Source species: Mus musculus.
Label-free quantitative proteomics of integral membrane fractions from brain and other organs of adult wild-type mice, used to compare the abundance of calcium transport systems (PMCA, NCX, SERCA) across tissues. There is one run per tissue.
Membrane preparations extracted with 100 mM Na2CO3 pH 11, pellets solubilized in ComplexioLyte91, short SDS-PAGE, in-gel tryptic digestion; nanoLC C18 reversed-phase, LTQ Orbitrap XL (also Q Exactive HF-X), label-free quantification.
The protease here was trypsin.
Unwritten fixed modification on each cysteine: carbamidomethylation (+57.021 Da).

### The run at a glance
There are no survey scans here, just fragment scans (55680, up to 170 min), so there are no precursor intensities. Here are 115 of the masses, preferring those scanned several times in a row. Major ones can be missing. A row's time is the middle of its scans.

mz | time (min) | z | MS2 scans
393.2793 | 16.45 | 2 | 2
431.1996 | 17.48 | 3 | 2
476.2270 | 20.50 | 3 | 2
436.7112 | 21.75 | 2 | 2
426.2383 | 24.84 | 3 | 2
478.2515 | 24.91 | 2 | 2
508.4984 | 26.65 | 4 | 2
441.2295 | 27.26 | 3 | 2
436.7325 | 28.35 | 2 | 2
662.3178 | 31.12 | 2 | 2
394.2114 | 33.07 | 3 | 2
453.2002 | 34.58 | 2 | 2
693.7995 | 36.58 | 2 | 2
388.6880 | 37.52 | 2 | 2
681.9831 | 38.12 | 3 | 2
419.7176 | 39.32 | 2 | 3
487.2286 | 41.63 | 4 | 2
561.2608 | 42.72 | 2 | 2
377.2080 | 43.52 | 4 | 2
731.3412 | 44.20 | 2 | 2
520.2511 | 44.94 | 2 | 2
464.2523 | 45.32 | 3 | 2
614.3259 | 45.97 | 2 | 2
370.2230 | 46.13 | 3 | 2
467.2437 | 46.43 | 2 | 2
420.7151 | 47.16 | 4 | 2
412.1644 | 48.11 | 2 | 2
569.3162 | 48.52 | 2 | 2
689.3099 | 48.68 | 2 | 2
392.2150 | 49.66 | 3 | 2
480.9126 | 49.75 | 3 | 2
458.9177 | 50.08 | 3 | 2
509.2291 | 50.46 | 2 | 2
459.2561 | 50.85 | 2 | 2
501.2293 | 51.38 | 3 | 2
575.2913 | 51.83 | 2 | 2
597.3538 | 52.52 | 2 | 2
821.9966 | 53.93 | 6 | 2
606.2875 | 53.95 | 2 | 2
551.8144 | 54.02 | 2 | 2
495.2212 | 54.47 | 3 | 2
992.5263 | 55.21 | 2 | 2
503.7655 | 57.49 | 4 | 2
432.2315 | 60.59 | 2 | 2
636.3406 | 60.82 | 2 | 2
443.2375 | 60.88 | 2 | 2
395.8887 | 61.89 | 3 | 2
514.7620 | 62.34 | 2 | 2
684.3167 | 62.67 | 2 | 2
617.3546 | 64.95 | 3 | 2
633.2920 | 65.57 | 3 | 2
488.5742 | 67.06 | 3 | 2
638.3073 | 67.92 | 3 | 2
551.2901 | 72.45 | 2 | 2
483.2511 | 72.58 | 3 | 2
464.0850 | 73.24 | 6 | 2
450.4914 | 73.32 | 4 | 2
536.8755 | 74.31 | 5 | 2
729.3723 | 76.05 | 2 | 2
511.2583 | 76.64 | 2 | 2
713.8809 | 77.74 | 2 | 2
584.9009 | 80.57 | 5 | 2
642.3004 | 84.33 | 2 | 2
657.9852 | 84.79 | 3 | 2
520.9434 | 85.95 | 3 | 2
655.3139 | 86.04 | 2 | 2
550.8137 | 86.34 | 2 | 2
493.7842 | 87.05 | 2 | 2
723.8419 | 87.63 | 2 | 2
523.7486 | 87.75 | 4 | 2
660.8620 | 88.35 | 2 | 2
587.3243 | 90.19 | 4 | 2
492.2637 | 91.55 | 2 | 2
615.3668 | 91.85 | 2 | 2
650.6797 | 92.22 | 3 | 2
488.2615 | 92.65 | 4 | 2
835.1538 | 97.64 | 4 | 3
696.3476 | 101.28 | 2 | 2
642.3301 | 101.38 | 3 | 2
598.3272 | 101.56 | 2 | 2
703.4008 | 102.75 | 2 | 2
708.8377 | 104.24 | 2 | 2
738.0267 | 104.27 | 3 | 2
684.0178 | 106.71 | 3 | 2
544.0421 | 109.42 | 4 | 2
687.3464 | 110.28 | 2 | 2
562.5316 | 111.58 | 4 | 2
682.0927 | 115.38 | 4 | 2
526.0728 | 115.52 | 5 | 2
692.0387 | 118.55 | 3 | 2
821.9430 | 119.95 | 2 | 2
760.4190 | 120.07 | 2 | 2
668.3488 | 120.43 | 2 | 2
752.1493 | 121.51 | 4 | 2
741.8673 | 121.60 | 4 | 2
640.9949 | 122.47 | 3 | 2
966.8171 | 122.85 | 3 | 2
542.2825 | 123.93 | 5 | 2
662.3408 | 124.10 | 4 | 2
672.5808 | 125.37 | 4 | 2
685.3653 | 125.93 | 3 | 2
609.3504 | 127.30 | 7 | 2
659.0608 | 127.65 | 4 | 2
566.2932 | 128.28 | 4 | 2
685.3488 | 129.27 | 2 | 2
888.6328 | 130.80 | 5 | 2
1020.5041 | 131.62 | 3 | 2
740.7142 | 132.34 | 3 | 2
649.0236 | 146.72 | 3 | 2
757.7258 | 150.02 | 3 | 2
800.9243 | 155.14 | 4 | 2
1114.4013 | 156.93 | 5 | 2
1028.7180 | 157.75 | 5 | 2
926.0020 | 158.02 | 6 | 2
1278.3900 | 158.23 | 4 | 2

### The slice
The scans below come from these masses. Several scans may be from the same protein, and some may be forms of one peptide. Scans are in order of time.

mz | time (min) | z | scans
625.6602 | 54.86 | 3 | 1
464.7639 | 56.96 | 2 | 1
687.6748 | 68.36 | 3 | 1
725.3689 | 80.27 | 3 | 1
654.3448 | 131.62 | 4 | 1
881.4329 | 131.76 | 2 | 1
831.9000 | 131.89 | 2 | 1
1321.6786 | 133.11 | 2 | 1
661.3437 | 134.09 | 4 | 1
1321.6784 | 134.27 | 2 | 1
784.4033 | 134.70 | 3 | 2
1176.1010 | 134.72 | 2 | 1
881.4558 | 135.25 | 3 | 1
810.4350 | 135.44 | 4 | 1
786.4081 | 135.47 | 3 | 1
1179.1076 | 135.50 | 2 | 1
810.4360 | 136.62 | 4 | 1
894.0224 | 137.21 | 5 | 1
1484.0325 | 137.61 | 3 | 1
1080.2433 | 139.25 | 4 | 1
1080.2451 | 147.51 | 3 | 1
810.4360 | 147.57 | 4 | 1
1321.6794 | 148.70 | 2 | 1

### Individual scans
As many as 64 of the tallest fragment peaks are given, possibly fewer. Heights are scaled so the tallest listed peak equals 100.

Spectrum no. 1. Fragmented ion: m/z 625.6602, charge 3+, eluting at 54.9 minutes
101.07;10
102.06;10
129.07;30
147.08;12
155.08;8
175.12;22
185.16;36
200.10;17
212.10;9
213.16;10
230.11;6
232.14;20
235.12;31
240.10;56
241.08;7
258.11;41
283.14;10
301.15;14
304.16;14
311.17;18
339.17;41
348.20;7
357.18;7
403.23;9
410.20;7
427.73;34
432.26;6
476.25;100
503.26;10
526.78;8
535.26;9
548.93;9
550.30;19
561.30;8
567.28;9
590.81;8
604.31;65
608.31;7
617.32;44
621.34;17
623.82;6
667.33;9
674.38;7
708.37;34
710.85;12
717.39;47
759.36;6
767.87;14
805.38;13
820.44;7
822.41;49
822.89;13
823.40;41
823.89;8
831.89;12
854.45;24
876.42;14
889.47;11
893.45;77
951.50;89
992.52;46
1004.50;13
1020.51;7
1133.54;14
Assignments:
| m/z | ion |
|---|---|
| 101.07 | imm. Q |
| 102.06 | imm. E |
| 175.12 | y1 |
| 185.16 | a2 |
| 213.16 | b2 |
| 304.16 | y2 |
| 432.26 | y3 |
| 561.30 | y4 |
| 567.28 | y9(2+) |
| 623.82 | y10(2+) |
| 667.33 | y11(2+) |
| 674.38 | y5 |
| 710.85 | y12(2+) |
| 759.36 | y13-17(2+) |
| 767.87 | y13(2+) |
| 822.89 | y14-18(2+) |
| 831.89 | y14(2+) |
| 889.47 | y7 |
| 1004.50 | y8 |
| 1133.54 | y9 |
Candidates, best first:
* IVQNSSLEDSQIEKER, 0.90

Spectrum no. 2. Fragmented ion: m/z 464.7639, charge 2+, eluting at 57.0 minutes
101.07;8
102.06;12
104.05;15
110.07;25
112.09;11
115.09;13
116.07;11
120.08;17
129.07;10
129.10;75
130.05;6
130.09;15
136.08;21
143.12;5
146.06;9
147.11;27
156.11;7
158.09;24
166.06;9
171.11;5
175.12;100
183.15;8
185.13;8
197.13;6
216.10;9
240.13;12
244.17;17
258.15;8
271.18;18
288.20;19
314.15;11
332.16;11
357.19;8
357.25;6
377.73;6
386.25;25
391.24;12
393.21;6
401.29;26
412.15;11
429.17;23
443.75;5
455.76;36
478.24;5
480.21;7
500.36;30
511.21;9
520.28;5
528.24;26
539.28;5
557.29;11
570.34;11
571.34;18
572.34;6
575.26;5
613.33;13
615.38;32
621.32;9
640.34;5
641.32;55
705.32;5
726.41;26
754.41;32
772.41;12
Assignments:
| m/z | ion |
|---|---|
| 102.06 | imm. E |
| 112.09 | imm. R-17 |
| 130.05 | a1 |
| 158.09 | y1-17 |
| 175.12 | y1 |
| 271.18 | y2-17 |
| 288.20 | y2 |
| 314.15 | b2 |
| 377.73 | y6-17(2+) |
| 386.25 | y6(2+) |
| 401.29 | y3 |
| 412.15 | b3-17 |
| 429.17 | b3 |
| 455.76 | parent-18(2+) |
| 500.36 | y4 |
| 511.21 | b4-17 |
| 528.24 | b4 |
| 613.33 | a5 |
| 615.38 | y5 |
| 641.32 | b5 |
| 726.41 | a6 |
| 754.41 | b6 |
Candidates, best first:
* [Formyl]-ERDVILR, 0.85

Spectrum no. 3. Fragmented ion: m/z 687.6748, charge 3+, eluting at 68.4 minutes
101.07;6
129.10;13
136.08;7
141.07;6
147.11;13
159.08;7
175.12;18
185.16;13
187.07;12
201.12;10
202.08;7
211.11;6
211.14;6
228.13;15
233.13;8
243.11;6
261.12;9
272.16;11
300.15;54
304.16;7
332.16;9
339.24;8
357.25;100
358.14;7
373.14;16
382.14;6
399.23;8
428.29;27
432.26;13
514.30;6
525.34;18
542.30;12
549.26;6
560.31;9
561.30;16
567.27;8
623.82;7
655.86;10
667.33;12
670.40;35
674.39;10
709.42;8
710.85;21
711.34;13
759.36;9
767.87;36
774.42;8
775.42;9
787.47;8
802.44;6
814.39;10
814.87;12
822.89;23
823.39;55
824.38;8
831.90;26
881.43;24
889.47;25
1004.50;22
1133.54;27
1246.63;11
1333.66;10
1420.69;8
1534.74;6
Against scan 1, this peptide measures about 186.04 Da heavier. Recurring here: that scan's y8, y9, y9(2+), y10(2+), y11(2+), y12(2+), y13(2+) and y14(2+).
Assignments:
| m/z | ion |
|---|---|
| 101.07 | imm. Q |
| 159.08 | a2 |
| 175.12 | y1 |
| 187.07 | b2 |
| 201.12 | int SL |
| 202.08 | int NS |
| 228.13 | int VQ |
| 243.11 | int QN |
| 272.16 | a3 |
| 300.15 | b3 |
| 304.16 | y2 |
| 399.23 | b4 |
| 432.26 | y3 |
| 561.30 | y4 |
| 567.27 | y9(2+) |
| 623.82 | y10(2+) |
| 667.33 | y11(2+) |
| 674.39 | y5 |
| 710.85 | y12(2+) |
| 759.36 | y13-17(2+) |
| 767.87 | y13(2+) |
| 802.44 | y6 |
| 822.89 | y14-18(2+) |
| 823.39 | y14-17(2+) |
| 831.90 | y14(2+) |
| 881.43 | y15(2+) |
| 889.47 | y7 |
| 1004.50 | y8 |
| 1133.54 | y9 |
| 1246.63 | y10 |
| 1333.66 | y11 |
| 1420.69 | y12 |
| 1534.74 | y13 |
Candidates, best first:
* ADIVQNSSLEDSQIEKER, 0.99

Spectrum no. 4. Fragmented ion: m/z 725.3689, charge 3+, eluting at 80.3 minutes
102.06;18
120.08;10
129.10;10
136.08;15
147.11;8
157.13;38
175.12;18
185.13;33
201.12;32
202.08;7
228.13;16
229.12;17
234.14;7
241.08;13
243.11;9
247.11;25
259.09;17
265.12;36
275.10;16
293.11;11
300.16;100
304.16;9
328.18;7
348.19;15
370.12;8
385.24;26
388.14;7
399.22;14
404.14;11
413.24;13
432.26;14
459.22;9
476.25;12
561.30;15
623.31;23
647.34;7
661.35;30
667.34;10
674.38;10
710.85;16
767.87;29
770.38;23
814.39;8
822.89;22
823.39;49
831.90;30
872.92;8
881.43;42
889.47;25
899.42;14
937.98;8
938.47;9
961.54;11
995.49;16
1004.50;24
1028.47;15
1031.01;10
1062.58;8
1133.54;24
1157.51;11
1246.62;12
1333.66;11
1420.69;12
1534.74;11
Relative to scan 3, the neutral mass is about 113.08 Da heavier. Shared peaks include scan 3's y11, y11(2+), y12, y12(2+), y13, y13(2+), y14(2+) and y15(2+). Moved by the same mass: scan 3's b2 to 300.16 (b3 here), b3 to 413.24 (b4 here).
Assignments:
| m/z | ion |
|---|---|
| 102.06 | imm. E |
| 157.13 | a2 |
| 175.12 | y1 |
| 185.13 | b2 |
| 201.12 | int SL |
| 202.08 | int NS |
| 228.13 | int VQ |
| 229.12 | int DI |
| 243.11 | int QN |
| 300.16 | b3 |
| 304.16 | y2 |
| 328.18 | int DIV |
| 385.24 | a4 |
| 399.22 | int ADIV |
| 413.24 | b4 |
| 432.26 | y3 |
| 561.30 | y4 |
| 667.34 | y11(2+) |
| 674.38 | y5 |
| 710.85 | y12(2+) |
| 767.87 | y13(2+) |
| 822.89 | y14-18(2+) |
| 823.39 | y14-17(2+) |
| 831.90 | y14(2+) |
| 872.92 | y15-17(2+) |
| 881.43 | y15(2+) |
| 889.47 | y7 |
| 937.98 | y16(2+) |
| 995.49 | y17(2+) |
| 1004.50 | y8 |
| 1031.01 | y18(2+) |
| 1133.54 | y9 |
| 1246.62 | y10 |
| 1333.66 | y11 |
| 1420.69 | y12 |
| 1534.74 | y13 |
Candidates, best first:
* LADIVQNSSLEDSQIEKER, 0.99

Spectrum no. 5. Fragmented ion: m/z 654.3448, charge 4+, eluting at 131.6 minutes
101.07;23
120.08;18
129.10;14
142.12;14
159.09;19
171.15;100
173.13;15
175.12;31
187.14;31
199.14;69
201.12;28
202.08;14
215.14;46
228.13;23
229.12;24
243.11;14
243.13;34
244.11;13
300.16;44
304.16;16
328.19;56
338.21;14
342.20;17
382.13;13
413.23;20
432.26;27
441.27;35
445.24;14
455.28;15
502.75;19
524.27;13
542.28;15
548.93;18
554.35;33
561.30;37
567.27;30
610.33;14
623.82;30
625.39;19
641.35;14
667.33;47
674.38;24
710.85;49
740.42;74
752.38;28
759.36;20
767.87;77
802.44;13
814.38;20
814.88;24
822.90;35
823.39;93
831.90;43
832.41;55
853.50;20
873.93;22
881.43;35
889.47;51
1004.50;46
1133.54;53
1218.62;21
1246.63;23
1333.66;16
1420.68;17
Against scan 4, the neutral mass is about 440.27 Da heavier. Shared peaks include that scan's y9, y10, y11, y11(2+), y12(2+), y13(2+), y14(2+) and y15(2+). Shifted by that mass: scan 4's b2 to 625.39 (b6 here), b3 to 740.42 (b7 here), b4 to 853.50 (b8 here).
Assignments:
| m/z | ion |
|---|---|
| 101.07 | imm. Q |
| 171.15 | a2 |
| 173.13 | int SL-28 |
| 175.12 | y1 |
| 199.14 | b2 |
| 201.12 | int SL |
| 202.08 | int NS |
| 215.14 | int EL-28 |
| 228.13 | int VQ |
| 229.12 | int VE |
| 243.11 | int QN |
| 243.13 | int EL |
| 300.16 | int LAD |
| 304.16 | y2 |
| 328.19 | b3 |
| 342.20 | int VEL |
| 432.26 | y3 |
| 441.27 | b4 |
| 445.24 | y7(2+) |
| 455.28 | int VELL |
| 502.75 | y8(2+) |
| 554.35 | b5 |
| 561.30 | y4 |
| 567.27 | y9(2+) |
| 623.82 | y10(2+) |
| 625.39 | b6 |
| 667.33 | y11(2+) |
| 674.38 | y5 |
| 710.85 | y12(2+) |
| 740.42 | b7 |
| 759.36 | y13-17(2+) |
| 767.87 | y13(2+) |
| 802.44 | y6 |
| 822.90 | y14-18(2+) |
| 823.39 | y14-17(2+) |
| 831.90 | y14(2+) |
| 832.41 | y14(2+) M+1 |
| 853.50 | b8 |
| 881.43 | y15(2+) |
| 889.47 | y7 |
| 1004.50 | y8 |
| 1133.54 | y9 |
| 1246.63 | y10 |
| 1333.66 | y11 |
Candidates, best first:
* VVELLADIVQNSSLEDSQIEKER, 0.99

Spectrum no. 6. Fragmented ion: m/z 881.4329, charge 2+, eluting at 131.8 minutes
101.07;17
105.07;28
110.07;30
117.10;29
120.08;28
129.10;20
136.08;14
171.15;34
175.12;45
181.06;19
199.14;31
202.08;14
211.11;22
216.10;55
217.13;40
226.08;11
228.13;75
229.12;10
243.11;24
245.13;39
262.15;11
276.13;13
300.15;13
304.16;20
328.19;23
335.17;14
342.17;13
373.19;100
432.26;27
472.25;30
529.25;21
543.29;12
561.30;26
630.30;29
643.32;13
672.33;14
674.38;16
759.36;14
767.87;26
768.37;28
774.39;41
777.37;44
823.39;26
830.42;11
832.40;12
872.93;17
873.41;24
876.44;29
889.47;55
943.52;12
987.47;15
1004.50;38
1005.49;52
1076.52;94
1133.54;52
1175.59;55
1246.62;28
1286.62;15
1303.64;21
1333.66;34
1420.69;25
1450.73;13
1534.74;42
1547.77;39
Relative to scan 1, the neutral mass is about 113.11 Da lighter. The peaks in common include scan 1's y2, y3, y4, y5, y7, y8, y9 and y13(2+).
Assignments:
| m/z | ion |
|---|---|
| 101.07 | imm. Q |
| 175.12 | y1 |
| 211.11 | b2-17 |
| 228.13 | b2 |
| 304.16 | y2 |
| 432.26 | y3 |
| 543.29 | y4-18 |
| 561.30 | y4 |
| 674.38 | y5 |
| 759.36 | y13-17(2+) |
| 767.87 | y13(2+) |
| 768.37 | y13(2+) M+1 |
| 823.39 | y14-17(2+) |
| 872.93 | parent-17(2+) |
| 889.47 | y7 |
| 987.47 | y8-17 |
| 1004.50 | y8 |
| 1133.54 | y9 |
| 1246.62 | y10 |
| 1333.66 | y11 |
| 1420.69 | y12 |
| 1534.74 | y13 |
Candidates, best first:
* VQNSSLEDSQIEKER, 0.99

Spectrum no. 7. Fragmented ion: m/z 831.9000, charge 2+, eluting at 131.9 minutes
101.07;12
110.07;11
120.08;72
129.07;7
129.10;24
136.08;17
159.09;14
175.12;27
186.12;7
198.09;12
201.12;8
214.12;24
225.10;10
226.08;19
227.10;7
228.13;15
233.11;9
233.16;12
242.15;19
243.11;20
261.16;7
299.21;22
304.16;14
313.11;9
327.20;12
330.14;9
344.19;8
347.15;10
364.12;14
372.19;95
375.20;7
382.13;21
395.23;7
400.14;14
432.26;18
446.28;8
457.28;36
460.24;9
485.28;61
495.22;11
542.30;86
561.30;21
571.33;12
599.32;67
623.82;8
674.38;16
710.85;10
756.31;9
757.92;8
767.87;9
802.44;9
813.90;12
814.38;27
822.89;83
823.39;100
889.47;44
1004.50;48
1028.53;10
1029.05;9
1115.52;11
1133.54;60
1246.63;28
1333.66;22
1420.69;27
Compared with scan 6, this peptide measures about 99.07 Da lighter. Recurring here: that scan's y5, y7, y8, y9, y10, y11, y12 and y13(2+).
Assignments:
| m/z | ion |
|---|---|
| 101.07 | a1 |
| 175.12 | y1 |
| 201.12 | int SL |
| 225.10 | b2-18 |
| 226.08 | b2-17 |
| 242.15 | int QI |
| 243.11 | b2 |
| 304.16 | y2 |
| 313.11 | b3-17 |
| 330.14 | b3 |
| 400.14 | b4-17 |
| 432.26 | y3 |
| 561.30 | y4 |
| 623.82 | y10(2+) |
| 674.38 | y5 |
| 710.85 | y12(2+) |
| 756.31 | b7-18 |
| 767.87 | y13(2+) |
| 802.44 | y6 |
| 822.89 | parent-18(2+) |
| 823.39 | parent-17(2+) |
| 889.47 | y7 |
| 1004.50 | y8 |
| 1115.52 | y9-18 |
| 1133.54 | y9 |
| 1246.63 | y10 |
| 1333.66 | y11 |
| 1420.69 | y12 |
Candidates, best first:
* QNSSLEDSQIEKER, 0.99

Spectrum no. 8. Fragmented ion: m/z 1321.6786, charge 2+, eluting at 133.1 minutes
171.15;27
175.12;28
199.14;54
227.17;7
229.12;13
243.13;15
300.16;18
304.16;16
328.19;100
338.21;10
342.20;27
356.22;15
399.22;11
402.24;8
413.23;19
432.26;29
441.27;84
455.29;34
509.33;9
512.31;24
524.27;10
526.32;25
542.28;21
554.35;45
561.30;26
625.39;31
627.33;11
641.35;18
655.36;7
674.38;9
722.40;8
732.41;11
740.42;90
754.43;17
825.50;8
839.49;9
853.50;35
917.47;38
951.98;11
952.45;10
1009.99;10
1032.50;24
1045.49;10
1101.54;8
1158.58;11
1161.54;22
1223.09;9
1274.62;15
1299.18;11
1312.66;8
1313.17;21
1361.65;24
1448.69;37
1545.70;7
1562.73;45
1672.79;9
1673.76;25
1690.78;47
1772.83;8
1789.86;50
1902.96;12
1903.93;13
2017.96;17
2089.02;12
Relative to scan 5, this peptide measures about 27.99 Da heavier. Recurring here: scan 5's b6, b7, b8, y1, y2, y3, y4 and y5. Shifted by that mass: scan 5's y7 to 917.47, y8 to 1032.50, y9 to 1161.54, y10 to 1274.62, y11 to 1361.65.
Assignments:
| m/z | ion |
|---|---|
| 171.15 | a2 |
| 175.12 | y1 |
| 199.14 | b2 |
| 227.17 | int LL |
| 229.12 | int VE |
| 243.13 | int EL |
| 300.16 | int LAD |
| 304.16 | y2 |
| 328.19 | b3 |
| 338.21 | int ELL-18 |
| 342.20 | int VEL |
| 356.22 | int ELL |
| 399.22 | int ADIV |
| 432.26 | y3 |
| 441.27 | b4 |
| 455.29 | int VELL |
| 554.35 | b5 |
| 561.30 | y4 |
| 625.39 | b6 |
| 674.38 | y5 |
| 722.40 | b7-18 |
| 740.42 | b7 |
| 825.50 | a8 |
| 853.50 | b8 |
| 917.47 | y7 |
| 951.98 | y16(2+) |
| 1032.50 | y8 |
| 1101.54 | y19(2+) |
| 1161.54 | y9 |
| 1274.62 | y10 |
| 1312.66 | parent-18(2+) |
| 1313.17 | parent-17(2+) |
| 1361.65 | y11 |
| 1448.69 | y12 |
| 1545.70 | y13-17 |
| 1562.73 | y13 |
| 1672.79 | y14-18 |
| 1673.76 | y14-17 |
| 1690.78 | y14 |
| 1772.83 | y15-17 |
| 1789.86 | y15 |
| 1902.96 | y16 |
| 2017.96 | y17 |
| 2089.02 | y18 |
Candidates, best first:
* VVELLADIVQNSSLEDS[Formyl]QIEKER, 0.90

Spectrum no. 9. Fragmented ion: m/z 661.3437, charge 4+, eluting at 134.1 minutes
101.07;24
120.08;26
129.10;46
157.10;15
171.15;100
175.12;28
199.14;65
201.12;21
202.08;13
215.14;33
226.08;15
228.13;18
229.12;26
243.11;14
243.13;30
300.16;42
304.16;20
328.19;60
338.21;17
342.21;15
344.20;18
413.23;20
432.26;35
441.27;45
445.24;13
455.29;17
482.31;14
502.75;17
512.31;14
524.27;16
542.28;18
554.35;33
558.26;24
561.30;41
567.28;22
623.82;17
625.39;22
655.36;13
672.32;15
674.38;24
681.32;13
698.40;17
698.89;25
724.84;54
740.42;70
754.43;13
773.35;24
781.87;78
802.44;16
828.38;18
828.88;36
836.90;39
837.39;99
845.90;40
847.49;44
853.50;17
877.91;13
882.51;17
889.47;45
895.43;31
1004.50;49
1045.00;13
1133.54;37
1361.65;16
The same neutral mass as scan 8, in a different charge state. A modification may sit on another residue here, which would move the fragments between the two sites. The peaks in common include scan 8's b7, b8, y1, y2, y3, y4, y5 and y11.
Assignments:
| m/z | ion |
|---|---|
| 101.07 | imm. Q |
| 171.15 | a2 |
| 175.12 | y1 |
| 199.14 | b2 |
| 201.12 | int VE-28 |
| 202.08 | int NS |
| 215.14 | int EL-28 |
| 228.13 | int VQ |
| 229.12 | int VE |
| 243.11 | int QN |
| 243.13 | int EL |
| 300.16 | int LAD |
| 304.16 | y2 |
| 328.19 | b3 |
| 432.26 | y3 |
| 441.27 | b4 |
| 445.24 | y7(2+) |
| 455.29 | int VELL |
| 502.75 | y8(2+) |
| 554.35 | b5 |
| 561.30 | y4 |
| 567.28 | y9(2+) |
| 623.82 | y10(2+) |
| 625.39 | b6 |
| 672.32 | y11-18(2+) |
| 674.38 | y5 |
| 681.32 | y11(2+) |
| 724.84 | y12(2+) |
| 740.42 | b7 |
| 773.35 | y13-17(2+) |
| 781.87 | y13(2+) |
| 802.44 | y6 |
| 836.90 | y14-18(2+) |
| 837.39 | y14-17(2+) |
| 845.90 | y14(2+) |
| 853.50 | b8 |
| 889.47 | y7 |
| 895.43 | y15(2+) |
| 1004.50 | y8 |
| 1045.00 | y18(2+) |
| 1133.54 | y9 |
| 1361.65 | y11 |
Candidates, best first:
* VVELLADIVQNSS[Formyl]LEDSQIEKER, 0.80
* VVELLADIVQNS[Formyl]SLEDSQIEKER, 0.05
Same sequence; the site is what is uncertain.

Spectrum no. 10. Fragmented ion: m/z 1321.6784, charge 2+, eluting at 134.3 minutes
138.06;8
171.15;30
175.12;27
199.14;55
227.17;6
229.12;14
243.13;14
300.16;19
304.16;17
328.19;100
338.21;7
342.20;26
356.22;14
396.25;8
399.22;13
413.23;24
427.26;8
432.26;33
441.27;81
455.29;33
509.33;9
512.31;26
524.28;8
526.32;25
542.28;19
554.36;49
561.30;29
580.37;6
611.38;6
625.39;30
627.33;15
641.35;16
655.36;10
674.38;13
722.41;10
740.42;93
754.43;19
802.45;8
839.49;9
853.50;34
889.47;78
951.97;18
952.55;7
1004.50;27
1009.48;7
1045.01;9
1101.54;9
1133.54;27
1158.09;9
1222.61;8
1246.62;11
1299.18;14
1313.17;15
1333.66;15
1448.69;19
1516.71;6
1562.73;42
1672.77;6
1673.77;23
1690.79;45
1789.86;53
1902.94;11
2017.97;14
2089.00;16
The same precursor as scan 8. A modification may sit on another residue here, which would move the fragments between the two sites. Shared peaks include scan 8's y13, y14, y15, y16, y16(2+), y17, y18 and y19(2+).
Assignments:
| m/z | ion |
|---|---|
| 171.15 | a2 |
| 175.12 | y1 |
| 199.14 | b2 |
| 227.17 | int LL |
| 229.12 | int VE |
| 243.13 | int EL |
| 300.16 | int LAD |
| 304.16 | y2 |
| 328.19 | b3 |
| 338.21 | int ELL-18 |
| 342.20 | int VEL |
| 356.22 | int ELL |
| 399.22 | int ADIV |
| 427.26 | int ELLA |
| 432.26 | y3 |
| 441.27 | b4 |
| 455.29 | int VELL |
| 554.36 | b5 |
| 561.30 | y4 |
| 625.39 | b6 |
| 674.38 | y5 |
| 722.41 | b7-18 |
| 740.42 | b7 |
| 853.50 | b8 |
| 889.47 | y7 |
| 951.97 | y16(2+) |
| 1004.50 | y8 |
| 1009.48 | y17(2+) |
| 1045.01 | y18(2+) |
| 1101.54 | y19(2+) |
| 1133.54 | y9 |
| 1158.09 | y20(2+) |
| 1222.61 | y21(2+) |
| 1246.62 | y10 |
| 1313.17 | parent-17(2+) |
| 1333.66 | y11 |
| 1448.69 | y12 |
| 1562.73 | y13 |
| 1672.77 | y14-18 |
| 1673.77 | y14-17 |
| 1690.79 | y14 |
| 1789.86 | y15 |
| 1902.94 | y16 |
| 2017.97 | y17 |
| 2089.00 | y18 |
Candidates, best first:
* VVELLADIVQNS[Formyl]SLEDSQIEKER, 0.85

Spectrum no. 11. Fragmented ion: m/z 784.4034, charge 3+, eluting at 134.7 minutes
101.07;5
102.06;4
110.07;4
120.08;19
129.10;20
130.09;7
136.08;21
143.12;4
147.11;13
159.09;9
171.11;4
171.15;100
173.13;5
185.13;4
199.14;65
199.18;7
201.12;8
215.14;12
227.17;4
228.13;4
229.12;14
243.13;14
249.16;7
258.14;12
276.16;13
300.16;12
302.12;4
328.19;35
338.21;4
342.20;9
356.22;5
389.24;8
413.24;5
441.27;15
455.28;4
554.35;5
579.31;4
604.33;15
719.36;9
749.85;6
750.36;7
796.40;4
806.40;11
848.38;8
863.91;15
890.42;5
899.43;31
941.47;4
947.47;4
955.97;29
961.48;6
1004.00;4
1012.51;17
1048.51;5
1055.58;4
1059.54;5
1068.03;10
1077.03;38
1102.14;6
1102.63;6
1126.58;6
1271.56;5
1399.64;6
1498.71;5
Assignments: no assignments
Candidates, best first: not identified

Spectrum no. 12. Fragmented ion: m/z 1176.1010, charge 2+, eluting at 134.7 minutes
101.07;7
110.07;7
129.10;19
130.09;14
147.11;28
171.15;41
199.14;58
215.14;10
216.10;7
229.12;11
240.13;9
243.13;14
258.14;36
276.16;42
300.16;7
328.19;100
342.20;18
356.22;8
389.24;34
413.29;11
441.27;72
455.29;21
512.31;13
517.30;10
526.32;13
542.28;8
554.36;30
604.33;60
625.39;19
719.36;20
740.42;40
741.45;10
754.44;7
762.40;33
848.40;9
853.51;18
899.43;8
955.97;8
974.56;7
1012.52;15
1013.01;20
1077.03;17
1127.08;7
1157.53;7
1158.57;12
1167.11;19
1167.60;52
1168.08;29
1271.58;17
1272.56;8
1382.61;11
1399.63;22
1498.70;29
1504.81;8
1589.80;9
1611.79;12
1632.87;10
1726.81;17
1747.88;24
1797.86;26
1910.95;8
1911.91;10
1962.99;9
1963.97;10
Assignments: no assignments
Candidates, best first: unknown

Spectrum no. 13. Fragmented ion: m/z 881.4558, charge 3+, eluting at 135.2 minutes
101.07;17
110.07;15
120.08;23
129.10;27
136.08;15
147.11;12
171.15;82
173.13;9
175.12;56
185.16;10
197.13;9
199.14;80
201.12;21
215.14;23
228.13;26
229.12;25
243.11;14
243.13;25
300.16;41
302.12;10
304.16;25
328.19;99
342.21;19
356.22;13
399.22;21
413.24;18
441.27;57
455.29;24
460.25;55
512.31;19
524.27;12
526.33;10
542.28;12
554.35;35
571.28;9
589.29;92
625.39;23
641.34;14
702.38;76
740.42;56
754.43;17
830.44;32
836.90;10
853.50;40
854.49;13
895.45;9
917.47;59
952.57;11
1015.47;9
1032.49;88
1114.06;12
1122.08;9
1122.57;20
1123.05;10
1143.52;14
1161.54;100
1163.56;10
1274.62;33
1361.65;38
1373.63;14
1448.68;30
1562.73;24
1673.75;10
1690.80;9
The same neutral mass as scan 8, at another charge, but 2 min later. A modification may sit on another residue here, which would move the fragments between the two sites. Shared peaks include scan 8's y7, y8, y9, y10, y11, y12, y13 and y14.
Assignments:
| m/z | ion |
|---|---|
| 101.07 | imm. Q |
| 171.15 | a2 |
| 173.13 | int SL-28 |
| 175.12 | y1 |
| 199.14 | b2 |
| 201.12 | int SL |
| 215.14 | int EL-28 |
| 228.13 | int VQ |
| 229.12 | int VE |
| 243.11 | int QN |
| 243.13 | int EL |
| 300.16 | int LAD |
| 304.16 | y2 |
| 328.19 | b3 |
| 356.22 | int ELL |
| 399.22 | int IEK[Formyl] |
| 413.24 | int LLAD |
| 441.27 | b4 |
| 455.29 | int VELL |
| 460.25 | y3 |
| 554.35 | b5 |
| 571.28 | y4-18 |
| 589.29 | y4 |
| 625.39 | b6 |
| 702.38 | y5 |
| 740.42 | b7 |
| 830.44 | y6 |
| 836.90 | y14-18(2+) |
| 853.50 | b8 |
| 917.47 | y7 |
| 952.57 | b9 |
| 1015.47 | y8-17 |
| 1032.49 | y8 |
| 1143.52 | y9-18 |
| 1161.54 | y9 |
| 1274.62 | y10 |
| 1361.65 | y11 |
| 1448.68 | y12 |
| 1562.73 | y13 |
| 1673.75 | y14-17 |
| 1690.80 | y14 |
Candidates, best first:
* VVELLADIVQNSSLEDSQIEK[Formyl]ER, 0.90

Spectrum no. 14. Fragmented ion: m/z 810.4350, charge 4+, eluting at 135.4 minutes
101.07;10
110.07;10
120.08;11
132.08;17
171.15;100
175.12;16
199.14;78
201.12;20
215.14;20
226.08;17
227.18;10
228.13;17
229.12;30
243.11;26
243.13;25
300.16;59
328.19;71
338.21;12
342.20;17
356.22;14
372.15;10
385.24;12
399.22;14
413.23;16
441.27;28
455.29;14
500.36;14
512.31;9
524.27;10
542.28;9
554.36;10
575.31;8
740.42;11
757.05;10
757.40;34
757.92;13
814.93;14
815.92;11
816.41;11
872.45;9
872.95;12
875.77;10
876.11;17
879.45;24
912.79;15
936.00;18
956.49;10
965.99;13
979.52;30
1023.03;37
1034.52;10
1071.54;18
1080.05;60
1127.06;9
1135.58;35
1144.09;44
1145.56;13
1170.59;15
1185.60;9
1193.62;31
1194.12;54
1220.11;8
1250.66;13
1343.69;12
Relative to scan 13, this peptide measures about 596.37 Da heavier. Recurring here: that scan's b2, b3, b4, b5, b7 and y1.
Assignments:
| m/z | ion |
|---|---|
| 101.07 | imm. Q |
| 171.15 | a2 |
| 175.12 | y1 |
| 199.14 | b2 |
| 201.12 | int SL |
| 215.14 | int EL-28 |
| 227.18 | int LL |
| 228.13 | int VQ |
| 229.12 | int VE |
| 243.11 | int QN |
| 243.13 | int EL |
| 300.16 | int LAD |
| 328.19 | b3 |
| 338.21 | int ELL-18 |
| 342.20 | int VEL |
| 356.22 | int ELL |
| 399.22 | int ADIV |
| 441.27 | b4 |
| 455.29 | int VELL |
| 500.36 | y4 |
| 554.36 | b5 |
| 740.42 | b7 |
| 814.93 | y13(2+) |
| 879.45 | y14(2+) |
| 936.00 | y15(2+) |
| 979.52 | y16(2+) |
| 1023.03 | y17(2+) |
| 1071.54 | y18-17(2+) |
| 1080.05 | y18(2+) |
| 1135.58 | y19-17(2+) |
| 1144.09 | y19(2+) |
| 1193.62 | y20(2+) |
| 1194.12 | y20(2+) M+1 |
Candidates, best first:
* VVELLADIVQNSSLEDS[Formyl]QIEKERDVILR, 0.65
* VVELLADIVQNSSLEDSQIEK[Formyl]ERDVILR, 0.15
Same sequence; the site is what is uncertain.

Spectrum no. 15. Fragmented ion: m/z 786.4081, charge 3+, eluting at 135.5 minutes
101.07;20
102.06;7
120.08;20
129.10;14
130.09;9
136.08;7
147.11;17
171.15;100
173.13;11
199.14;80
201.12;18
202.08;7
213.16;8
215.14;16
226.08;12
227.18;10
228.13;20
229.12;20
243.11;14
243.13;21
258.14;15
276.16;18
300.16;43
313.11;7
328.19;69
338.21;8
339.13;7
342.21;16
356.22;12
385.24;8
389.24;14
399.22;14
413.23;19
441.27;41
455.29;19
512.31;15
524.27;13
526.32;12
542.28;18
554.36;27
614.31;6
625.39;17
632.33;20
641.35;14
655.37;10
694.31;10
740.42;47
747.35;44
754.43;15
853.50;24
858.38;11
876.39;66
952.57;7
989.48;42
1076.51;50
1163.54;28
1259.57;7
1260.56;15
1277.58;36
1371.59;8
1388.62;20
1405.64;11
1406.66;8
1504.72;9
Against scan 10, the neutral mass is about 285.14 Da lighter. The peaks in common include scan 10's b2, b3, b4, b5, b6, b7 and b8. Shifted by that mass: that scan's y3 to 147.11 (y1 here), y4 to 276.16 (y2 here), y5 to 389.24 (y3 here), y12 to 1163.54 (y10 here), y13 to 1277.58 (y11 here).
Assignments:
| m/z | ion |
|---|---|
| 101.07 | imm. Q |
| 102.06 | imm. E |
| 129.10 | y1-18 |
| 130.09 | y1-17 |
| 147.11 | y1 |
| 171.15 | a2 |
| 173.13 | int SL-28 |
| 199.14 | b2 |
| 201.12 | int SL |
| 202.08 | int NS |
| 213.16 | int IV |
| 215.14 | int EL-28 |
| 227.18 | int LL |
| 228.13 | int VQ |
| 229.12 | int VE |
| 243.11 | int QN |
| 243.13 | int EL |
| 258.14 | y2-18 |
| 276.16 | y2 |
| 300.16 | int LAD |
| 328.19 | b3 |
| 338.21 | int ELL-18 |
| 356.22 | int ELL |
| 389.24 | y3 |
| 399.22 | int ADIV |
| 441.27 | b4 |
| 455.29 | int VELL |
| 554.36 | b5 |
| 614.31 | y5-18 |
| 625.39 | b6 |
| 632.33 | y5 |
| 694.31 | y12-18(2+) |
| 740.42 | b7 |
| 747.35 | y6 |
| 853.50 | b8 |
| 858.38 | y7-18 |
| 876.39 | y7 |
| 952.57 | b9 |
| 989.48 | y8 |
| 1076.51 | y9 |
| 1163.54 | y10 |
| 1259.57 | y11-18 |
| 1260.56 | y11-17 |
| 1277.58 | y11 |
| 1388.62 | y12-17 |
| 1405.64 | y12 |
| 1504.72 | y13 |
Candidates, best first:
* VVELLADIVQNSSLEDS[Formyl]QIEK, 0.90

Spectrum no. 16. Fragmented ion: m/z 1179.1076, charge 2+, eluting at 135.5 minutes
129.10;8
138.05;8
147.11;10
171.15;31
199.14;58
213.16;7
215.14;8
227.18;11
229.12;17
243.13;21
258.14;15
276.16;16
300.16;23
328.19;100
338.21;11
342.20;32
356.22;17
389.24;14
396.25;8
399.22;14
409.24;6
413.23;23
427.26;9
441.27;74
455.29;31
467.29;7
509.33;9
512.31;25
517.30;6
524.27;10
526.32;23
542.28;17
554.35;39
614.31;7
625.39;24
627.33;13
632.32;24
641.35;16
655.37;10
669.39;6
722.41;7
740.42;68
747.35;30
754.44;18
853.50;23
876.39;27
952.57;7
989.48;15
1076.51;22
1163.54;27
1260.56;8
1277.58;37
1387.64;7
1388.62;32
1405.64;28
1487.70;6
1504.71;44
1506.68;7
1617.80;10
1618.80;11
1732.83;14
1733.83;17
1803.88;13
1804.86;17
The same neutral mass as scan 15, in a different charge state and at about the same time. Shared peaks include scan 15's y6, y7, y8, y9, y10, y11, y12 and y13.
Assignments:
| m/z | ion |
|---|---|
| 129.10 | y1-18 |
| 147.11 | y1 |
| 171.15 | a2 |
| 199.14 | b2 |
| 213.16 | int IV |
| 215.14 | int EL-28 |
| 227.18 | int LL |
| 229.12 | int VE |
| 243.13 | int EL |
| 258.14 | y2-18 |
| 276.16 | y2 |
| 300.16 | int LAD |
| 328.19 | b3 |
| 338.21 | int ELL-18 |
| 342.20 | int VEL |
| 356.22 | int ELL |
| 389.24 | y3 |
| 399.22 | int ADIV |
| 427.26 | int ELLA |
| 441.27 | b4 |
| 455.29 | int VELL |
| 517.30 | y4 |
| 554.35 | b5 |
| 614.31 | y5-18 |
| 625.39 | b6 |
| 632.32 | y5 |
| 722.41 | b7-18 |
| 740.42 | b7 |
| 747.35 | y6 |
| 853.50 | b8 |
| 876.39 | y7 |
| 952.57 | b9 |
| 989.48 | y8 |
| 1076.51 | y9 |
| 1163.54 | y10 |
| 1260.56 | y11-17 |
| 1277.58 | y11 |
| 1387.64 | y12-18 |
| 1388.62 | y12-17 |
| 1405.64 | y12 |
| 1487.70 | y13-17 |
| 1504.71 | y13 |
| 1617.80 | y14 |
| 1618.80 | y14 M+1 |
| 1732.83 | y15 |
| 1733.83 | y15 M+1 |
Candidates, best first:
* VVELLADIVQNSSLEDS[Formyl]QIEK, 0.90

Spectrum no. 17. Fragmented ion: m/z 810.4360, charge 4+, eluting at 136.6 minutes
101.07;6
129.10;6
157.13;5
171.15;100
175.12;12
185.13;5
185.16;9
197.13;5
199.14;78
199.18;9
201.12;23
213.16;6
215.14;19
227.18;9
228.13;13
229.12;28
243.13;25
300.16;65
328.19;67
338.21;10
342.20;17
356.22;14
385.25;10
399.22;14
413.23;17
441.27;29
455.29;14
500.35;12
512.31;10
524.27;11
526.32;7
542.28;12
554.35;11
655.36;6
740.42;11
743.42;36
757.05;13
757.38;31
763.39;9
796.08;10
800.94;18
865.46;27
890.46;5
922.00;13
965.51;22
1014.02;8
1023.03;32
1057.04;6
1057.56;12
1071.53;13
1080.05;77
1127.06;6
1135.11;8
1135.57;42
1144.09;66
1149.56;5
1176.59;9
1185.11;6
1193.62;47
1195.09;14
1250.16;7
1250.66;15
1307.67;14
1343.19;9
Against scan 13, this peptide measures about 596.37 Da heavier. The peaks in common include scan 13's b2, b3, b4, b5, b7 and y1.
Assignments:
| m/z | ion |
|---|---|
| 101.07 | imm. Q |
| 157.13 | int LA-28 |
| 171.15 | a2 |
| 175.12 | y1 |
| 185.13 | int LA |
| 185.16 | int IV-28 |
| 199.14 | b2 |
| 201.12 | int SL |
| 213.16 | int IV |
| 215.14 | int EL-28 |
| 227.18 | int LL |
| 228.13 | int VQ |
| 229.12 | int VE |
| 243.13 | int EL |
| 300.16 | int LAD |
| 328.19 | b3 |
| 338.21 | int ELL-18 |
| 342.20 | int VEL |
| 356.22 | int ELL |
| 399.22 | int ADIV |
| 441.27 | b4 |
| 455.29 | int VELL |
| 500.35 | y4 |
| 554.35 | b5 |
| 740.42 | b7 |
| 743.42 | y12(2+) |
| 796.08 | y20(3+) |
| 800.94 | y13(2+) |
| 865.46 | y14(2+) |
| 922.00 | y15(2+) |
| 965.51 | y16(2+) |
| 1014.02 | y17-18(2+) |
| 1023.03 | y17(2+) |
| 1071.53 | y18-17(2+) |
| 1080.05 | y18(2+) |
| 1135.57 | y19-17(2+) |
| 1144.09 | y19(2+) |
| 1185.11 | y20-17(2+) |
| 1193.62 | y20(2+) |
| 1250.16 | y21(2+) |
| 1250.66 | y21(2+) M+1 |
| 1307.67 | y22(2+) |
| 1343.19 | y23(2+) |
Candidates, best first:
* VVELLADIVQNS[Formyl]SLEDSQIEKERDVILR, 0.85

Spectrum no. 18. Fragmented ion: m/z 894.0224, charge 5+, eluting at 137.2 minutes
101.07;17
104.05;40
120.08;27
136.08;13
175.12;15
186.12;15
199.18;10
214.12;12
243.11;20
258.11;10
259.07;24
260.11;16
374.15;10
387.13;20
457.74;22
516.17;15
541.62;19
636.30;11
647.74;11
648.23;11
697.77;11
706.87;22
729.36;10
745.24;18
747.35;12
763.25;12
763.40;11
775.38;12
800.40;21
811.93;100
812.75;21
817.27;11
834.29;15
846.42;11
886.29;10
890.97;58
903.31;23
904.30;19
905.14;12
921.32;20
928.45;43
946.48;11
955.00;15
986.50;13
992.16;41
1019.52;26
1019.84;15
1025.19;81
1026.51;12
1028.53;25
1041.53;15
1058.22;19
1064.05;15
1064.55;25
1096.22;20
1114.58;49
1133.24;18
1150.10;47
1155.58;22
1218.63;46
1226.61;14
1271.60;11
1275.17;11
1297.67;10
Assignments:
| m/z | ion |
|---|---|
| 101.07 | imm. Q |
| 104.05 | imm. M |
| 120.08 | imm. F |
| 136.08 | imm. Y |
| 175.12 | y1 |
| 186.12 | int NV-28 |
| 214.12 | int NV |
| 243.11 | int QN |
| 258.11 | int QE |
| 259.07 | b2-18 |
| 260.11 | int MQ |
| 374.15 | int MQN |
| 387.13 | b3-18 |
| 457.74 | y8(2+) |
| 516.17 | b4-18 |
| 541.62 | y15(3+) |
| 648.23 | b5 |
| 706.87 | y13(2+) |
| 745.24 | b6-18 |
| 763.25 | b6 |
| 763.40 | y14(2+) |
| 811.93 | y15(2+) |
| 812.75 | y23(3+) |
| 817.27 | b7-17 |
| 834.29 | b7 |
| 890.97 | y17(2+) |
| 903.31 | b8-18 |
| 904.30 | b8-17 |
| 921.32 | b8 |
| 946.48 | y18-17(2+) |
| 955.00 | y18(2+) |
| 992.16 | y27(3+) |
| 1019.52 | y19-18(2+) |
| 1025.19 | y28(3+) |
| 1026.51 | y9-17 |
| 1028.53 | y19(2+) |
| 1058.22 | y29(3+) |
| 1064.05 | y20(2+) |
| 1064.55 | y20(2+) M+1 |
| 1096.22 | y30(3+) |
| 1114.58 | y21(2+) |
| 1150.10 | y22(2+) |
| 1218.63 | y23(2+) |
| 1275.17 | y24(2+) |
Candidates, best first:
* EM[Oxidation]QENDASMQNVVFDYLHATAFQGTPLAQAVEGPSENVRR, 0.99

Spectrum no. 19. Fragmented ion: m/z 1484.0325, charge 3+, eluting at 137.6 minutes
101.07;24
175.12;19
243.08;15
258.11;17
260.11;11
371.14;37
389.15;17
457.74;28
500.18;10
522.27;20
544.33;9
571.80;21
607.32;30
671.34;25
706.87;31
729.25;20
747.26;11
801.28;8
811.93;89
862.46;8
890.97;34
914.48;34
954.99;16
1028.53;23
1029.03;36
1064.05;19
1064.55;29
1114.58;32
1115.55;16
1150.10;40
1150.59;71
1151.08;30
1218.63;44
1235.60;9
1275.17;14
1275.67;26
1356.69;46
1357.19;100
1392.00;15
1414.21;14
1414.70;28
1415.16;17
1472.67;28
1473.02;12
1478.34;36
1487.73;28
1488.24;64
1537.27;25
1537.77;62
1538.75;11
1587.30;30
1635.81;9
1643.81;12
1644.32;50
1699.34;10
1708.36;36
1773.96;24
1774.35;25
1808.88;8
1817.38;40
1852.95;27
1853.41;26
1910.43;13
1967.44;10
Relative to scan 18, the neutral mass is about 16.00 Da lighter. Recurring here: that scan's y17(2+), y18(2+), y19(2+), y20(2+), y21(2+), y22(2+), y23(2+) and y24(2+). Moved by the same mass: that scan's b6 to 747.26.
Assignments:
| m/z | ion |
|---|---|
| 101.07 | imm. Q |
| 175.12 | y1 |
| 243.08 | b2-18 |
| 258.11 | int QE |
| 260.11 | int MQ |
| 371.14 | b3-18 |
| 389.15 | b3 |
| 457.74 | y8(2+) |
| 500.18 | b4-18 |
| 522.27 | y9(2+) |
| 544.33 | y4 |
| 571.80 | y10(2+) |
| 607.32 | y11(2+) |
| 671.34 | y12(2+) |
| 706.87 | y13(2+) |
| 729.25 | b6-18 |
| 747.26 | b6 |
| 801.28 | b7-17 |
| 811.93 | y15(2+) |
| 862.46 | y16(2+) |
| 890.97 | y17(2+) |
| 914.48 | y8 |
| 954.99 | y18(2+) |
| 1028.53 | y19(2+) |
| 1029.03 | y19(2+) M+1 |
| 1064.05 | y20(2+) |
| 1064.55 | y20(2+) M+1 |
| 1114.58 | y21(2+) |
| 1150.10 | y22(2+) |
| 1150.59 | y22(2+) M+1 |
| 1218.63 | y23(2+) |
| 1275.17 | y24(2+) |
| 1275.67 | y24(2+) M+1 |
| 1356.69 | y25(2+) |
| 1357.19 | y25(2+) M+1 |
| 1414.21 | y26(2+) |
| 1414.70 | y26(2+) M+1 |
| 1478.34 | parent-17(3+) |
| 1487.73 | y27(2+) |
| 1488.24 | y27(2+) M+1 |
| 1537.27 | y28(2+) |
| 1537.77 | y28(2+) M+1 |
| 1643.81 | y30(2+) |
| 1699.34 | y31-17(2+) |
Candidates, best first:
* EMQENDASMQNVVFDYLHATAFQGTPLAQAVEGPSENVRR, 0.99

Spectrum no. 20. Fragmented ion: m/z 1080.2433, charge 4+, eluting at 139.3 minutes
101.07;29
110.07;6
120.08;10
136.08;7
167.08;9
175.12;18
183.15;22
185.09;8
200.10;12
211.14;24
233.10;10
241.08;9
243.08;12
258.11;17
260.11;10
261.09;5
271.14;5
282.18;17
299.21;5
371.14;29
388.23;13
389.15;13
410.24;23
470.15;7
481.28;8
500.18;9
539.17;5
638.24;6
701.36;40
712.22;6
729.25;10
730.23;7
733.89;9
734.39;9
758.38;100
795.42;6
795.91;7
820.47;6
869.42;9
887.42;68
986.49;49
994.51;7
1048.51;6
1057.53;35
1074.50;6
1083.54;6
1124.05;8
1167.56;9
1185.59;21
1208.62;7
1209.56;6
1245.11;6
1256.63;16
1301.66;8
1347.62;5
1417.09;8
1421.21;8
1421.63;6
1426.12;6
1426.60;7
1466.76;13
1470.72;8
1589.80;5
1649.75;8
Assignments:
| m/z | ion |
|---|---|
| 101.07 | imm. Q |
| 110.07 | imm. H |
| 120.08 | imm. F |
| 136.08 | imm. Y |
| 167.08 | int PS-18 |
| 175.12 | y1 |
| 183.15 | int PL-28 |
| 185.09 | int PS |
| 200.10 | int AQ |
| 211.14 | int PL |
| 233.10 | a2 |
| 243.08 | b2-18 |
| 258.11 | int QE |
| 260.11 | int MQ |
| 261.09 | b2 |
| 271.14 | int AQA |
| 282.18 | int PLA |
| 371.14 | b3-18 |
| 388.23 | y3 |
| 389.15 | b3 |
| 410.24 | int PLAQ |
| 481.28 | int PLAQA |
| 500.18 | b4-18 |
| 701.36 | y6 |
| 729.25 | b6-18 |
| 730.23 | b6-17 |
| 733.89 | y14(2+) |
| 734.39 | y14(2+) M+1 |
| 758.38 | y7 |
| 887.42 | y8 |
| 986.49 | y9 |
| 1057.53 | y10 |
| 1167.56 | y32(3+) |
| 1185.59 | y11 |
| 1256.63 | y12 |
| 1426.60 | b25(2+) |
| 1466.76 | y14 |
Candidates, best first:
* EMQENDASMQNVVFDYLHATAFQGTPLAQAVEGPSENVR with an aluminium ion in place of three protons (+23.958 Da) (unlocalised), 0.40

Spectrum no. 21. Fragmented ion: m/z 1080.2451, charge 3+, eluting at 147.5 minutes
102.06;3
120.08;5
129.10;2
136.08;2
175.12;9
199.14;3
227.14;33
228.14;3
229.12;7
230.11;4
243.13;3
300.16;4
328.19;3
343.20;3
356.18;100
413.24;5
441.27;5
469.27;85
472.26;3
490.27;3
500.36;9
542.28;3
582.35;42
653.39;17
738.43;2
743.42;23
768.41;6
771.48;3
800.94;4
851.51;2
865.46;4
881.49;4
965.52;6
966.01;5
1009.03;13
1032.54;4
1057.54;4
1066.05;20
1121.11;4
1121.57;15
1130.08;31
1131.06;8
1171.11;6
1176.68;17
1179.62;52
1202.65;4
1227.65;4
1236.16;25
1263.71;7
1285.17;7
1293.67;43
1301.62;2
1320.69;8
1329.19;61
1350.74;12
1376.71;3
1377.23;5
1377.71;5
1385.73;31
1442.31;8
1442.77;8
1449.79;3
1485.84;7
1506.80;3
Same neutral mass as scan 17, in a different charge state, but 11 min later. A modification may sit on another residue here, which would move the fragments between the two sites. Shared peaks include that scan's y1, y4, y12(2+), y13(2+), y14(2+) and y16(2+).
Assignments:
| m/z | ion |
|---|---|
| 102.06 | imm. E |
| 175.12 | y1 |
| 199.14 | a2 |
| 227.14 | b2 |
| 228.14 | b2 M+1 |
| 229.12 | int VE |
| 243.13 | int EL |
| 300.16 | int LAD |
| 328.19 | a3 |
| 356.18 | b3 |
| 413.24 | int LLAD |
| 441.27 | a4 |
| 469.27 | b4 |
| 500.36 | y4 |
| 582.35 | b5 |
| 653.39 | b6 |
| 743.42 | y12(2+) |
| 768.41 | b7 |
| 771.48 | y6 |
| 800.94 | y13(2+) |
| 865.46 | y14(2+) |
| 881.49 | b8 |
| 965.52 | y16(2+) |
| 1009.03 | y17(2+) |
| 1057.54 | y18-17(2+) |
| 1066.05 | y18(2+) |
| 1121.57 | y19-17(2+) |
| 1130.08 | y19(2+) |
| 1171.11 | y20-17(2+) |
| 1179.62 | y20(2+) |
| 1227.65 | y21-17(2+) |
| 1236.16 | y21(2+) |
| 1285.17 | y22-17(2+) |
| 1293.67 | y22(2+) |
| 1320.69 | y23-17(2+) |
| 1329.19 | y23(2+) |
| 1376.71 | y24-18(2+) |
| 1377.23 | y24-17(2+) |
| 1385.73 | y24(2+) |
| 1485.84 | y12 |
| 1506.80 | y26(2+) |
Candidates, best first:
* [Formyl]-VVELLADIVQNSSLEDSQIEKERDVILR, 0.90

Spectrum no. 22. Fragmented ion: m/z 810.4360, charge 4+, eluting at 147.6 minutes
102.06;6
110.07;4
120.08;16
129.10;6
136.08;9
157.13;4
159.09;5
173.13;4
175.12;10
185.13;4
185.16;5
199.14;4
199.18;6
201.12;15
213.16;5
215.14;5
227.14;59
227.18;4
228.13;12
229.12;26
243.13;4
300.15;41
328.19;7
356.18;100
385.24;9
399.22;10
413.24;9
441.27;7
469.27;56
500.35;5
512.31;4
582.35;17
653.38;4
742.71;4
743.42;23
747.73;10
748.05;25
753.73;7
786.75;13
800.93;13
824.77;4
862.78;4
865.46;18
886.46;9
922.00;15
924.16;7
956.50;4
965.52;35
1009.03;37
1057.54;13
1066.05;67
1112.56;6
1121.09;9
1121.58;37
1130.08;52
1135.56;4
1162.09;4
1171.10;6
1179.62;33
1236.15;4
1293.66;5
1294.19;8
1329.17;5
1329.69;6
Same precursor as scan 17, but 11 min later. A modification may sit on another residue here, which would move the fragments between the two sites. Shared peaks include scan 17's y1, y4, y12(2+), y13(2+), y14(2+), y15(2+) and y16(2+).
Assignments:
| m/z | ion |
|---|---|
| 102.06 | imm. E |
| 157.13 | int LA-28 |
| 173.13 | int SL-28 |
| 175.12 | y1 |
| 185.13 | int LA |
| 185.16 | int IV-28 |
| 199.14 | a2 |
| 199.18 | int LL-28 |
| 201.12 | int SL |
| 213.16 | int IV |
| 215.14 | int EL-28 |
| 227.14 | b2 |
| 227.18 | int LL |
| 228.13 | int VQ |
| 229.12 | int VE |
| 243.13 | int EL |
| 300.15 | int LAD |
| 328.19 | a3 |
| 356.18 | b3 |
| 399.22 | int ADIV |
| 413.24 | int LLAD |
| 469.27 | b4 |
| 500.35 | y4 |
| 582.35 | b5 |
| 653.38 | b6 |
| 743.42 | y12(2+) |
| 753.73 | y19(3+) |
| 786.75 | y20(3+) |
| 800.93 | y13(2+) |
| 862.78 | y22(3+) |
| 865.46 | y14(2+) |
| 886.46 | y23(3+) |
| 922.00 | y15(2+) |
| 924.16 | y24(3+) |
| 956.50 | y16-18(2+) |
| 965.52 | y16(2+) |
| 1009.03 | y17(2+) |
| 1057.54 | y18-17(2+) |
| 1066.05 | y18(2+) |
| 1121.09 | y19-18(2+) |
| 1121.58 | y19-17(2+) |
| 1130.08 | y19(2+) |
| 1171.10 | y20-17(2+) |
| 1179.62 | y20(2+) |
| 1236.15 | y21(2+) |
| 1293.66 | y22(2+) |
| 1329.17 | y23(2+) |
Candidates, best first:
* [Formyl]-VVELLADIVQNSSLEDSQIEKERDVILR, 0.85

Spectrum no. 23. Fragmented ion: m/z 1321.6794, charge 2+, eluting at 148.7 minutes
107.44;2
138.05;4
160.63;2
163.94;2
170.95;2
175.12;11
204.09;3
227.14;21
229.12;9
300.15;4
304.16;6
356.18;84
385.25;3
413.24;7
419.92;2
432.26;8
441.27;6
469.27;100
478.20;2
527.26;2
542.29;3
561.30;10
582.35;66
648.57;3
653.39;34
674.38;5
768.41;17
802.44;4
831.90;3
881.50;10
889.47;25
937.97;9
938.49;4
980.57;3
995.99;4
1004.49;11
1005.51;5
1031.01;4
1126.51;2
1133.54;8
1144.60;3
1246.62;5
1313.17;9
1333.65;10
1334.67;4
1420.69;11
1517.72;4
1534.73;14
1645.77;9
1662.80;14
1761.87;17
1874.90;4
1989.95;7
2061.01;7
The same precursor as scan 8, but 16 min later. A modification may sit on another residue here, which would move the fragments between the two sites. Recurring here: that scan's y1, y2, y3, y4 and y5.
Assignments:
| m/z | ion |
|---|---|
| 175.12 | y1 |
| 227.14 | b2 |
| 229.12 | int VE |
| 300.15 | int LAD |
| 304.16 | y2 |
| 356.18 | b3 |
| 413.24 | int LLAD |
| 432.26 | y3 |
| 441.27 | a4 |
| 469.27 | b4 |
| 561.30 | y4 |
| 582.35 | b5 |
| 653.39 | b6 |
| 674.38 | y5 |
| 768.41 | b7 |
| 802.44 | y6 |
| 831.90 | y14(2+) |
| 881.50 | b8 |
| 889.47 | y7 |
| 937.97 | y16(2+) |
| 980.57 | b9 |
| 1004.49 | y8 |
| 1031.01 | y18(2+) |
| 1133.54 | y9 |
| 1246.62 | y10 |
| 1313.17 | parent-17(2+) |
| 1333.65 | y11 |
| 1420.69 | y12 |
| 1517.72 | y13-17 |
| 1534.73 | y13 |
| 1645.77 | y14-17 |
| 1662.80 | y14 |
| 1761.87 | y15 |
| 1989.95 | y17 |
| 2061.01 | y18 |
Candidates, best first:
* [Formyl]-VVELLADIVQNSSLEDSQIEKER, 0.90

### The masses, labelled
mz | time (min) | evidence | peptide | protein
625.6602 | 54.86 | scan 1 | IVQNSSLEDSQIEKER | Uqcrc1
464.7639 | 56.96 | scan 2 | [Formyl]-ERDVILR | Uqcrc1
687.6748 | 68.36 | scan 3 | ADIVQNSSLEDSQIEKER | Uqcrc1
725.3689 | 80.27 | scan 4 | LADIVQNSSLEDSQIEKER | Uqcrc1
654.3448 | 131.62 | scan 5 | VVELLADIVQNSSLEDSQIEKER | Uqcrc1
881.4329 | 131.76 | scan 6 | VQNSSLEDSQIEKER | Uqcrc1
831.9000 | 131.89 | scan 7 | QNSSLEDSQIEKER | Uqcrc1
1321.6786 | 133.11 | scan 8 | VVELLADIVQNSSLEDS[Formyl]QIEKER | Uqcrc1
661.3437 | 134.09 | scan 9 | VVELLADIVQNSS[Formyl]LEDSQIEKER (site uncertain) | Uqcrc1
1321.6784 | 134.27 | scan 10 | VVELLADIVQNS[Formyl]SLEDSQIEKER | Uqcrc1
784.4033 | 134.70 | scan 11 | unknown | -
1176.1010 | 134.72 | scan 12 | unknown | -
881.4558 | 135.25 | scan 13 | VVELLADIVQNSSLEDSQIEK[Formyl]ER | Uqcrc1
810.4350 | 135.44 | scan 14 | VVELLADIVQNSSLEDS[Formyl]QIEKERDVILR (uncertain) | Uqcrc1, if the peptide is right
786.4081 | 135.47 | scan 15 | VVELLADIVQNSSLEDS[Formyl]QIEK | Uqcrc1
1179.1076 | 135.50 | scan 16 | VVELLADIVQNSSLEDS[Formyl]QIEK | Uqcrc1
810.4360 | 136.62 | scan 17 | VVELLADIVQNS[Formyl]SLEDSQIEKERDVILR | Uqcrc1
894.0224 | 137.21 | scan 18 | EM[Oxidation]QENDASMQNVVFDYLHATAFQGTPLAQAVEGPSENVRR | Uqcrc1
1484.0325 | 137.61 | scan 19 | EMQENDASMQNVVFDYLHATAFQGTPLAQAVEGPSENVRR | Uqcrc1
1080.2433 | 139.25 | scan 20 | EMQENDASMQNVVFDYLHATAFQGTPLAQAVEGPSENVR with an aluminium ion in place of three protons (+23.958 Da) (unlocalised) (only a guess) | Uqcrc1, if the peptide is right
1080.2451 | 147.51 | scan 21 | [Formyl]-VVELLADIVQNSSLEDSQIEKERDVILR | Uqcrc1
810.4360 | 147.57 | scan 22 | [Formyl]-VVELLADIVQNSSLEDSQIEKERDVILR | Uqcrc1
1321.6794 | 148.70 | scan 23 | [Formyl]-VVELLADIVQNSSLEDSQIEKER | Uqcrc1

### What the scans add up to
- Scans 1, 2, 3, 4, 5, 6, 7, 8, 9, 10, 13, 15, 16, 17, 18, 19, 21, 22 and 23: 10 peptides of Cytochrome b-c1 complex subunit 1, mitochondrial (Uqcrc1, Q9CZ13). These scans cover residues 143-210 of its 480 residues. Scans 14 and 20 may belong here too.